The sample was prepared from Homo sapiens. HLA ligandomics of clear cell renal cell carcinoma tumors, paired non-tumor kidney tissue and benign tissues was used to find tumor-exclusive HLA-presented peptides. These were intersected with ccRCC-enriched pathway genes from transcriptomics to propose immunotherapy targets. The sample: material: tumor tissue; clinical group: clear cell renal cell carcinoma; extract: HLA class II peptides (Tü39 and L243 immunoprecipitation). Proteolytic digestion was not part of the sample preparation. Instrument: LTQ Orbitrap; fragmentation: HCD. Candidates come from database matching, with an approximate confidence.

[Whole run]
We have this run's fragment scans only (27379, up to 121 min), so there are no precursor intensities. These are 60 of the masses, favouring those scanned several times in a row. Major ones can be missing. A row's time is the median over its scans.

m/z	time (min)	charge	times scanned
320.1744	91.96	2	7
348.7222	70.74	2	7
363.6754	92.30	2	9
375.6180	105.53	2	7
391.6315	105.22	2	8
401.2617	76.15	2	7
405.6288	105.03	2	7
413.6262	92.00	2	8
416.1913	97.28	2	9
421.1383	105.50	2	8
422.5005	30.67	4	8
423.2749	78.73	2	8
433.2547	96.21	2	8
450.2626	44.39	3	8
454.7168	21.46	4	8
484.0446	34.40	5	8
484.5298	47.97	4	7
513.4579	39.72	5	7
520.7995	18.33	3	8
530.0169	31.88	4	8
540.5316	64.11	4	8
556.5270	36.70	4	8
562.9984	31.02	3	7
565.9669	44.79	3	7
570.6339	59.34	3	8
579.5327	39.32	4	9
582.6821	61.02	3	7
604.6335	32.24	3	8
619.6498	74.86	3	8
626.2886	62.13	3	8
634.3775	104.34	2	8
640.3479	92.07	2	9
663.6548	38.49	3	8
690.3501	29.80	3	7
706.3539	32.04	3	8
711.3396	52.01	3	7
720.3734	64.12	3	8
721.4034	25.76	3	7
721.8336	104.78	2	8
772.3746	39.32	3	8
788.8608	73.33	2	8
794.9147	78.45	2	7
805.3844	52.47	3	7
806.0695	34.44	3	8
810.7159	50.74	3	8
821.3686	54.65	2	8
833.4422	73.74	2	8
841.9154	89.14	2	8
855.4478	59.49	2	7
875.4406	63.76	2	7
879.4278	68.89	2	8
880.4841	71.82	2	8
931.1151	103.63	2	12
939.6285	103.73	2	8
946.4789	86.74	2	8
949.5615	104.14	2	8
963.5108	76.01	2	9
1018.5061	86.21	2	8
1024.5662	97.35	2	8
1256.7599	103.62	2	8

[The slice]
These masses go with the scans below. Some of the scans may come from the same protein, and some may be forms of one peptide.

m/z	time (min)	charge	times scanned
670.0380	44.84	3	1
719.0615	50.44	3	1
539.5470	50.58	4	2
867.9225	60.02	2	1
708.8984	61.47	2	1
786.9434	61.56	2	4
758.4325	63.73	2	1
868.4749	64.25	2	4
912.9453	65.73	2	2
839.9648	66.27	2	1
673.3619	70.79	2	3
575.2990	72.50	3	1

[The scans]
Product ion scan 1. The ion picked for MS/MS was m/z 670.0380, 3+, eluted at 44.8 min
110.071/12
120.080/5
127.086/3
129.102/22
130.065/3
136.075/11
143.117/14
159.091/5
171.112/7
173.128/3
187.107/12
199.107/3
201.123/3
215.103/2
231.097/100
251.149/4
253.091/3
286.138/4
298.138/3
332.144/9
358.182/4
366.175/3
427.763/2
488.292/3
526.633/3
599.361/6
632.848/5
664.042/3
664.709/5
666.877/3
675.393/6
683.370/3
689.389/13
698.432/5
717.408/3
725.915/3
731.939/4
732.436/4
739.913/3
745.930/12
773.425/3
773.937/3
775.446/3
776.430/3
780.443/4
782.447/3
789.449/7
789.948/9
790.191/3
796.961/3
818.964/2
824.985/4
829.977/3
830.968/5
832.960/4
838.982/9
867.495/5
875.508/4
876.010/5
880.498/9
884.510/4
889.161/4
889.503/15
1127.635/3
Assignment: SNRIKVWKDHLISVTPD
Certainty: 99%
Source protein: Inter-alpha-trypsin inhibitor heavy chain H5 (ITIH5, Q86UX2)
Identified fragments:
231.097 → y2
332.144 → y3
358.182 → b3
599.361 → b5
698.432 → b6
884.510 → b7
1127.635 → b9
632.848 → b10++
689.389 → b11++
745.930 → b12++
789.449 → b13++
838.982 → b14++
889.503 → b15++
780.443 → b13-H2O++
829.977 → b14-H2O++
880.498 → b15-H2O++
171.112 → int(TP-CO)
173.128 → int(IS-CO)
187.107 → int(SV)
199.107 → int(TP)
201.123 → int(IS)
251.149 → int(HL)
253.091 → int(DH)
366.175 → int(DHL)
110.071 → immonium H
159.091 → immonium W
789.948 → b13++ 13C

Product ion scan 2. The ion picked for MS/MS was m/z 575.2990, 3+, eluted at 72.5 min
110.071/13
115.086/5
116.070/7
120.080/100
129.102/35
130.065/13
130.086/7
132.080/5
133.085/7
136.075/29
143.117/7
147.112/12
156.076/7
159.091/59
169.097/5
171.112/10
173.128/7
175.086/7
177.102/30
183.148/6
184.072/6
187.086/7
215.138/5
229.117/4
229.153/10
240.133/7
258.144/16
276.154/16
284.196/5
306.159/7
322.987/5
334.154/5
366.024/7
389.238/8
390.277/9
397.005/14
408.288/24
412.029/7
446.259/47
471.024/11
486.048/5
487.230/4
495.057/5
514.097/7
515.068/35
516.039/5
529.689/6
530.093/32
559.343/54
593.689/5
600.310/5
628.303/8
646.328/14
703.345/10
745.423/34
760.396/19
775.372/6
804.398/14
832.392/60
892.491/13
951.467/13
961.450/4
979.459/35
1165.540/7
Assignment: GFGRLDGEFWLGLEK
Certainty: 99%
Source protein: Angiopoietin-related protein 3 (ANGPTL3, Q9Y5C1)
Identified fragments:
147.112 → y1
276.154 → y2
389.238 → y3
446.259 → y4
559.343 → y5
745.423 → y6
892.491 → y7
760.396 → y13++
646.328 → b6
703.345 → b7
832.392 → b8
979.459 → b9
1165.540 → b10
129.102 → y1-H2O
130.086 → y1-NH3
258.144 → y2-H2O
187.086 → b2-H2O
961.450 → b9-H2O
177.102 → a2
804.398 → a8
951.467 → a9
143.117 → int(LG-CO)
171.112 → int(LG)
229.117 → int(LD)
284.196 → int(LGL)
306.159 → int(FW-CO)
334.154 → int(FW)
120.080 → immonium F
159.091 → immonium W

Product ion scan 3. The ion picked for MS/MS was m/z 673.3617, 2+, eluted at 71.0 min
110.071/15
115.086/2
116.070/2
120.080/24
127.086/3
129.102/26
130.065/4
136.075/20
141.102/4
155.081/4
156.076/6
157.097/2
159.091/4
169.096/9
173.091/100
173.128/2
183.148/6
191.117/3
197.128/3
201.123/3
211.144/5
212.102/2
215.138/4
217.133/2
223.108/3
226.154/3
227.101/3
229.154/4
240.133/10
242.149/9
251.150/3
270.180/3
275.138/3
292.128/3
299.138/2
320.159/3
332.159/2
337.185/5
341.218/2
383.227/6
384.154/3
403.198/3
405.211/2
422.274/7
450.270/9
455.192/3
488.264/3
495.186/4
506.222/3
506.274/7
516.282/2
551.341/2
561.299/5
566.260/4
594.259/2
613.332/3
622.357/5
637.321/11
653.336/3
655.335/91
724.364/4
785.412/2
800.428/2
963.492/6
Assignment: GVIQYYPAAPLPG
Certainty: 99%
Source protein: Galactokinase (GALK1, P51570)
Identified fragments:
173.091 → y2
383.227 → y4
622.357 → y7
785.412 → y8
157.097 → b2
270.180 → b3
561.299 → b5
724.364 → b6
963.492 → b9
155.081 → y2-H2O
129.102 → a2
240.133 → int(PAA)
332.159 → int(YPA)
337.185 → int(PAAP)
341.218 → int(VIQ)
403.198 → int(YPAA)
405.211 → int(IQY)
450.270 → int(PAAPL)
455.192 → int(QYY)
136.075 → immonium Y

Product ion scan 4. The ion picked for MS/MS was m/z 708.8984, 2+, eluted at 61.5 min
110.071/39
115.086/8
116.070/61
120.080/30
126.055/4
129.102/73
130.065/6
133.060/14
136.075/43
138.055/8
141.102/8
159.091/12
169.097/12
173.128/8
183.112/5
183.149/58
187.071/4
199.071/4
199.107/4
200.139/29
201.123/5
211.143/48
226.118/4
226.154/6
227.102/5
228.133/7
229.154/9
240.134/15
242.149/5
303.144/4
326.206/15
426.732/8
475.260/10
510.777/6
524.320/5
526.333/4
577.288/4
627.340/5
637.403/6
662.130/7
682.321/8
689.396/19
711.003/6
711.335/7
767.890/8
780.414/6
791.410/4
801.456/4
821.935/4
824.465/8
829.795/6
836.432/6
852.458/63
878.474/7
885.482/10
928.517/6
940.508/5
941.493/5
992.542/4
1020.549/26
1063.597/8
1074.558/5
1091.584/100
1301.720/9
Assignment: KGVIQYYPAAPLP
Certainty: 99%
Source protein: Galactokinase (GALK1, P51570)
Identified fragments:
116.070 → y1
229.154 → y2
326.206 → y3
526.333 → b5
689.396 → b6
852.458 → b7
426.732 → b7++
475.260 → b8++
1020.549 → b9
510.777 → b9++
1091.584 → b10
1301.720 → b12
211.143 → y2-H2O
169.097 → b2-NH3
1074.558 → b10-NH3
824.465 → a7
1063.597 → a10
240.134 → int(PAA)
242.149 → int(IQ)
136.075 → immonium Y

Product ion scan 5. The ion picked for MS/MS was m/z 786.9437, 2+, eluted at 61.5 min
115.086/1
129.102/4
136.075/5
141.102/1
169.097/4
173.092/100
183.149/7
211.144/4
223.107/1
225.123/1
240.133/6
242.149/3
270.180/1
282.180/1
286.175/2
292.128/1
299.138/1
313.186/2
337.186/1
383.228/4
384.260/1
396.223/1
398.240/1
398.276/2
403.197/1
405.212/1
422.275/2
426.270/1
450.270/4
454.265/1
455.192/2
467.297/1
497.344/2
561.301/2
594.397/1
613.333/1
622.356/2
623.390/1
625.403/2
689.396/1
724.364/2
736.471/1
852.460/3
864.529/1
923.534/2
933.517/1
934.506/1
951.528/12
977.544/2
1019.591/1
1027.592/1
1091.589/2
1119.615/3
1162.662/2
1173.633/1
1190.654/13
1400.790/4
Against scan 3, the neutral mass is about 227.16 Da heavier. The peaks in common include scan 3's y2, y4 and y7. Shifted by that mass: that scan's b2 to 384.260 (b4 here), b3 to 497.344 (b5 here), b6 to 951.528 (b8 here), b9 to 1190.654 (b11 here).
Assignment: VKGVIQYYPAAPLPG
Certainty: 99%
Source protein: Galactokinase (GALK1, P51570)
Identified fragments:
173.092 → y2
286.175 → y3
383.228 → y4
454.265 → y5
622.356 → y7
384.260 → b4
497.344 → b5
625.403 → b6
951.528 → b8
1119.615 → b10
1190.654 → b11
1400.790 → b13
211.144 → b2-NH3
933.517 → b8-H2O
934.506 → b8-NH3
1173.633 → b11-NH3
923.534 → a8
1162.662 → a11
141.102 → int(PA-CO)
169.097 → int(PA)
240.133 → int(PAA)
242.149 → int(IQ)
270.180 → int(GVI)
282.180 → int(APL)
292.128 → int(QY)
337.186 → int(PAAP)
398.240 → int(GVIQ)
398.276 → int(KGVI)
403.197 → int(YPAA)
405.212 → int(IQY)
450.270 → int(PAAPL)
455.192 → int(QYY)
136.075 → immonium Y

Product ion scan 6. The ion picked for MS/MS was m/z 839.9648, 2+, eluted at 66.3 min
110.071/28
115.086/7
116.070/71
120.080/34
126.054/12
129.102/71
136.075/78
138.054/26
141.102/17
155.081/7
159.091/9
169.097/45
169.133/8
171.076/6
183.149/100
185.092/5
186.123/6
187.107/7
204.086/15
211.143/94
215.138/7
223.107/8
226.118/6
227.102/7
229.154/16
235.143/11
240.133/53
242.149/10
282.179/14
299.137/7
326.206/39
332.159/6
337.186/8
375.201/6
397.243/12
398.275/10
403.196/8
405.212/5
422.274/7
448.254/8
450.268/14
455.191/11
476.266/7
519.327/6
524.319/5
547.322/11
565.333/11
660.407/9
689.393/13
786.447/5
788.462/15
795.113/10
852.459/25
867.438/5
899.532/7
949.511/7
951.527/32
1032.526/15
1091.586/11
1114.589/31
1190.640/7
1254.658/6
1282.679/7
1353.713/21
Relative to scan 4, this peptide measures about 262.13 Da heavier. Recurring here: that scan's y1, y2 and y3. Moved by the same mass: scan 4's b5 to 788.462 (b7 here), b6 to 951.527 (b8 here), b7 to 1114.589 (b9 here), b9 to 1282.679 (b11 here), b10 to 1353.713 (b12 here).
Assignment: YVKGVIQYYPAAPLP
Certainty: 99%
Source protein: Galactokinase (GALK1, P51570)
Identified fragments:
116.070 → y1
229.154 → y2
326.206 → y3
397.243 → y4
565.333 → y6
448.254 → b4
547.322 → b5
660.407 → b6
788.462 → b7
951.527 → b8
476.266 → b8++
1114.589 → b9
1282.679 → b11
1353.713 → b12
211.143 → y2-H2O
235.143 → a2
519.327 → a5
240.133 → int(PAA)
282.179 → int(APL)
332.159 → int(YPA)
337.186 → int(PAAP)
398.275 → int(KGVI)
403.196 → int(YPAA)
405.212 → int(IQY)
450.268 → int(PAAPL)
455.191 → int(QYY)
136.075 → immonium Y

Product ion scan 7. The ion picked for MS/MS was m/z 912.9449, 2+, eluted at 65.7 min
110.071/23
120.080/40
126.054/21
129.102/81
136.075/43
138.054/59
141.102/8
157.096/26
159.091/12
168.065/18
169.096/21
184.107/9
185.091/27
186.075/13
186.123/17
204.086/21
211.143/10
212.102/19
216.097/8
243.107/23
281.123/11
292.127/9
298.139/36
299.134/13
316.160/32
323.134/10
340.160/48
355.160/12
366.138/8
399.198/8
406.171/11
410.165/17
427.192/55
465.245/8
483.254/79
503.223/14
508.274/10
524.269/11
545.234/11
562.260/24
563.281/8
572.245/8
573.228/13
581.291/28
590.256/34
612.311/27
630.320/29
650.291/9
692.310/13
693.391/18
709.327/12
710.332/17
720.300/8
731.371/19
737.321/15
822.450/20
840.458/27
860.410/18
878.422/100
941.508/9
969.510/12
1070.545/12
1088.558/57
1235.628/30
Assignment: SPNQYFPLPAEGKFTE
Certainty: 99%
Source protein: Target of Nesh-SH3 (ABI3BP, Q7Z7G0)
Identified fragments:
524.269 → y4
581.291 → y5
710.332 → y6
878.422 → y8
1088.558 → y10
1235.628 → y11
185.091 → b2
299.134 → b3
427.192 → b4
590.256 → b5
737.321 → b6
563.281 → y5-H2O
860.410 → y8-H2O
1070.545 → y10-H2O
281.123 → b3-H2O
410.165 → b4-NH3
572.245 → b5-H2O
573.228 → b5-NH3
720.300 → b6-NH3
157.096 → a2
399.198 → a4
562.260 → a5
709.327 → a6
141.102 → int(PA-CO)
169.096 → int(PA)
184.107 → int(PN-CO)
186.123 → int(GK)
211.143 → int(PL)
212.102 → int(PN)
243.107 → int(NQ)
292.127 → int(QY)
298.139 → int(PAE)
340.160 → int(PNQ)
355.160 → int(PAEG)
406.171 → int(NQY)
483.254 → int(PAEGK)
503.223 → int(PNQY)
508.274 → int(PLPAE)
630.320 → int(PAEGKF)
650.291 → int(PNQYF)
120.080 → immonium F
136.075 → immonium Y

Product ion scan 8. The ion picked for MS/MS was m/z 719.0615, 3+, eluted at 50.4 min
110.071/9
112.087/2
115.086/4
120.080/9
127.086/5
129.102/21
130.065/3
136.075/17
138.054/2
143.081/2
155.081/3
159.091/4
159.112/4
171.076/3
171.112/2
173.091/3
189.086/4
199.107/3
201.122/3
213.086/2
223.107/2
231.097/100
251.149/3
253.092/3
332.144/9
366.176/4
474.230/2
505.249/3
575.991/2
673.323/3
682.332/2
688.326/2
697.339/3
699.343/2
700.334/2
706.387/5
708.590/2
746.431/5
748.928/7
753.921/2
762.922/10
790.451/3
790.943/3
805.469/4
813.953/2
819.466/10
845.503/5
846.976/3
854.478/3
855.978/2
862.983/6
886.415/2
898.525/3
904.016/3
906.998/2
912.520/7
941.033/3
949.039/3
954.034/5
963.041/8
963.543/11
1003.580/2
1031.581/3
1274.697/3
Compared with scan 1, the neutral mass is about 147.07 Da heavier. Recurring here: scan 1's y2 and y3. Shifted by that mass: scan 1's b3 to 505.249 (b4 here), b5 to 746.431 (b6 here), b6 to 845.503 (b7 here), b7 to 1031.581 (b8 here), b9 to 1274.697 (b10 here).
Assignment: FSNRIKVWKDHLISVTPD
Certainty: 99%
Source protein: Inter-alpha-trypsin inhibitor heavy chain H5 (ITIH5, Q86UX2)
Identified fragments:
231.097 → y2
332.144 → y3
904.016 → y15++
505.249 → b4
746.431 → b6
845.503 → b7
1031.581 → b8
1274.697 → b10
706.387 → b11++
762.922 → b12++
819.466 → b13++
862.983 → b14++
912.520 → b15++
963.041 → b16++
213.086 → y2-H2O
753.921 → b12-H2O++
854.478 → b14-NH3++
954.034 → b16-H2O++
1003.580 → a8
171.112 → int(TP-CO)
199.107 → int(TP)
201.122 → int(IS)
251.149 → int(HL)
253.092 → int(DH)
366.176 → int(DHL)
110.071 → immonium H
112.087 → immonium R-NH3
120.080 → immonium F
159.091 → immonium W
963.543 → b16++ 13C

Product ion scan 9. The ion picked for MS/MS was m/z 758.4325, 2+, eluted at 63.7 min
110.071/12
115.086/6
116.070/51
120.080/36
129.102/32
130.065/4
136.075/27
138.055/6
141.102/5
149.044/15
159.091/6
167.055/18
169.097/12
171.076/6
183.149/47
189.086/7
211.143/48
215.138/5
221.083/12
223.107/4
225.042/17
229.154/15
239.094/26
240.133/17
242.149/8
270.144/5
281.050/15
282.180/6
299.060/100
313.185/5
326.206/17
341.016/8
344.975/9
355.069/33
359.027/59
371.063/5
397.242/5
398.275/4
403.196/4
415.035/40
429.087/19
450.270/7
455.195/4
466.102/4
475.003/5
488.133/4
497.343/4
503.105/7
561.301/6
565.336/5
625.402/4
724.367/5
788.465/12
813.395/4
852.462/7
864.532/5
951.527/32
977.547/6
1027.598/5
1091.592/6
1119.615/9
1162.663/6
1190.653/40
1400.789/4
Compared with scan 5, the neutral mass is about 57.02 Da lighter. The peaks in common include that scan's b5, b6, b8, b10, b11 and b13. Moved by the same mass: that scan's y2 to 116.070 (y1 here), y3 to 229.154 (y2 here), y4 to 326.206 (y3 here), y5 to 397.242 (y4 here), y7 to 565.336 (y6 here).
Assignment: VKGVIQYYPAAPLP
Certainty: 99%
Source protein: Galactokinase (GALK1, P51570)
Identified fragments:
116.070 → y1
229.154 → y2
326.206 → y3
397.242 → y4
565.336 → y6
497.343 → b5
625.402 → b6
788.465 → b7
951.527 → b8
1119.615 → b10
1190.653 → b11
1400.789 → b13
211.143 → b2-NH3
1162.663 → a11
240.133 → int(PAA)
282.180 → int(APL)
398.275 → int(KGVI)
403.196 → int(YPAA)
450.270 → int(PAAPL)
455.195 → int(QYY)
136.075 → immonium Y

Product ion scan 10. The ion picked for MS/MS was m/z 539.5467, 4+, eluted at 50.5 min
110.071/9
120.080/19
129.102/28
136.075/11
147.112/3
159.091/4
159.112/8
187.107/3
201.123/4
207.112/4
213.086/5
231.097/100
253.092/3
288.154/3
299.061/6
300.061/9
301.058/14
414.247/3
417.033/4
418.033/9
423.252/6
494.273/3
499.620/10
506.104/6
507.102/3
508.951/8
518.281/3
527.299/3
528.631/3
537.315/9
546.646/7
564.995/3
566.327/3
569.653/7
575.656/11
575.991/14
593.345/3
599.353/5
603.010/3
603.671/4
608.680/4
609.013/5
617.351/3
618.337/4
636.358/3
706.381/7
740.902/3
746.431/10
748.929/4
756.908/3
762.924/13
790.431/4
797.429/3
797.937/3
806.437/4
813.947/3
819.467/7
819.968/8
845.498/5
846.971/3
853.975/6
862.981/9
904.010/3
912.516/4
The same neutral mass as scan 8, at another charge and at about the same time. The peaks in common include that scan's b7, b11++, b12++, b13++, b14++, b15++, y2 and y15++.
Assignment: FSNRIKVWKDHLISVTPD
Certainty: 99%
Source protein: Inter-alpha-trypsin inhibitor heavy chain H5 (ITIH5, Q86UX2)
Identified fragments:
231.097 → y2
904.010 → y15++
603.010 → y15+++
618.337 → b5
746.431 → b6
845.498 → b7
423.252 → b7++
706.381 → b11++
762.924 → b12++
508.951 → b12+++
819.467 → b13++
546.646 → b13+++
862.981 → b14++
575.656 → b14+++
912.516 → b15++
608.680 → b15+++
213.086 → y2-H2O
414.247 → b7-H2O++
853.975 → b14-H2O++
207.112 → a2
159.112 → int(SV-CO)
187.107 → int(SV)
201.123 → int(IS)
253.092 → int(DH)
288.154 → int(SVT)
494.273 → int(KDHL)
110.071 → immonium H
120.080 → immonium F
159.091 → immonium W
575.991 → b14+++ 13C
609.013 → b15+++ 13C
819.968 → b13++ 13C

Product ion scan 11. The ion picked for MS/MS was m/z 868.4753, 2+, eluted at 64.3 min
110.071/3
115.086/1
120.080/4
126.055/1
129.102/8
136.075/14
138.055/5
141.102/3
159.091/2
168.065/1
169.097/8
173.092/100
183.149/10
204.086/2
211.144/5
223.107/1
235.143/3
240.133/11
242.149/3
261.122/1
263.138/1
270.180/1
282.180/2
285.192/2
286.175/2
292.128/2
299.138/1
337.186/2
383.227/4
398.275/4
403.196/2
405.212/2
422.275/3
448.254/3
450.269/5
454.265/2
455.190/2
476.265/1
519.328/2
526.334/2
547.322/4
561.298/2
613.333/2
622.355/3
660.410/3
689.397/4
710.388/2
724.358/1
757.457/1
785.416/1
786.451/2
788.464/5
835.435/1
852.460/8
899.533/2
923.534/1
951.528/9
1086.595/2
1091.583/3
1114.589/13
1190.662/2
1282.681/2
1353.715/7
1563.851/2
Relative to scan 6, this peptide measures about 57.02 Da heavier. The peaks in common include scan 6's b5, b6, b7, b8, b8++, b9, b11 and b12. Shifted by that mass: that scan's y1 to 173.092 (y2 here), y2 to 286.175 (y3 here), y3 to 383.227 (y4 here), y4 to 454.265 (y5 here), y6 to 622.355 (y7 here).
Assignment: YVKGVIQYYPAAPLPG
Certainty: 99%
Source protein: Galactokinase (GALK1, P51570)
Identified fragments:
173.092 → y2
286.175 → y3
383.227 → y4
454.265 → y5
622.355 → y7
785.416 → y8
263.138 → b2
448.254 → b4
547.322 → b5
660.410 → b6
788.464 → b7
951.528 → b8
476.265 → b8++
1114.589 → b9
1282.681 → b11
1353.715 → b12
1563.851 → b14
235.143 → a2
519.328 → a5
923.534 → a8
1086.595 → a9
141.102 → int(PA-CO)
169.097 → int(PA)
183.149 → int(PL-CO)
211.144 → int(PL)
240.133 → int(PAA)
242.149 → int(IQ)
261.122 → int(YP)
270.180 → int(GVI)
282.180 → int(APL)
285.192 → int(VKG)
292.128 → int(QY)
337.186 → int(PAAP)
398.275 → int(KGVI)
403.196 → int(YPAA)
405.212 → int(IQY)
450.269 → int(PAAPL)
455.190 → int(QYY)
136.075 → immonium Y

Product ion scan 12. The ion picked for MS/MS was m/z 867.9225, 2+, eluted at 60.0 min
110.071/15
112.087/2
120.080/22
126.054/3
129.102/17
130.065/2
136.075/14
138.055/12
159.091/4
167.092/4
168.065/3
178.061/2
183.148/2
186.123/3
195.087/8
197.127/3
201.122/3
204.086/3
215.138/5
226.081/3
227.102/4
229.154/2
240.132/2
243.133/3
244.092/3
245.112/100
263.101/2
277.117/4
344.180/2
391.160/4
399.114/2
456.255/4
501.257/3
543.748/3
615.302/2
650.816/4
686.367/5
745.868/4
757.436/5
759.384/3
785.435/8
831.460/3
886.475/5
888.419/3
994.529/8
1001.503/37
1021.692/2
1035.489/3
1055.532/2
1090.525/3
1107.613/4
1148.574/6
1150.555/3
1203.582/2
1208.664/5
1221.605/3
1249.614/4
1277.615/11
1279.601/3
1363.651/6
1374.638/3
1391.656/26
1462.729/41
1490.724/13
Assignment: IEGRVMVTDFENVPE
Certainty: 99%
Source protein: Proprotein convertase subtilisin/kexin type 9 (PCSK9, Q8NBP7)
Identified fragments:
245.112 → y2
344.180 → y3
243.133 → b2
456.255 → b4
686.367 → b6
785.435 → b7
886.475 → b8
1001.503 → b9
501.257 → b9++
1148.574 → b10
1277.615 → b11
1391.656 → b12
1490.724 → b13
745.868 → b13++
227.102 → y2-H2O
1374.638 → b12-NH3
215.138 → a2
757.436 → a7
1249.614 → a11
1462.729 → a13
197.127 → int(VP)
201.122 → int(VT)
226.081 → int(EN-H2O)
244.092 → int(EN)
263.101 → int(DF)
277.117 → int(FE)
391.160 → int(FEN)
112.087 → immonium R-NH3
120.080 → immonium F

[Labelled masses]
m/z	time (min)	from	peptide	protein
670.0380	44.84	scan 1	SNRIKVWKDHLISVTPD	ITIH5
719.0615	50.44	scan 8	FSNRIKVWKDHLISVTPD	ITIH5
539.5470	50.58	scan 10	FSNRIKVWKDHLISVTPD	ITIH5
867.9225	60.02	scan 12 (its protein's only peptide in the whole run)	IEGRVMVTDFENVPE	PCSK9 (rests on one peptide)
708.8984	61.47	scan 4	KGVIQYYPAAPLP	GALK1
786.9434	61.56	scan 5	VKGVIQYYPAAPLPG	GALK1
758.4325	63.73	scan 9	VKGVIQYYPAAPLP	GALK1
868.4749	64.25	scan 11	YVKGVIQYYPAAPLPG	GALK1
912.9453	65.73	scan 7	SPNQYFPLPAEGKFTE	ABI3BP
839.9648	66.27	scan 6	YVKGVIQYYPAAPLP	GALK1
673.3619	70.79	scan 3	GVIQYYPAAPLPG	GALK1
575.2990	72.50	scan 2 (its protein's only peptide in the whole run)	GFGRLDGEFWLGLEK	ANGPTL3 (rests on one peptide)

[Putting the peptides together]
- Scans 1, 8 and 10: 2 peptides of Inter-alpha-trypsin inhibitor heavy chain H5 (ITIH5, Q86UX2). These scans cover residues 336-353 of its 942 residues.
- Scans 3, 4, 5, 6, 9 and 11: 6 peptides of Galactokinase (GALK1, P51570). These scans cover residues 109-124 of its 392 residues.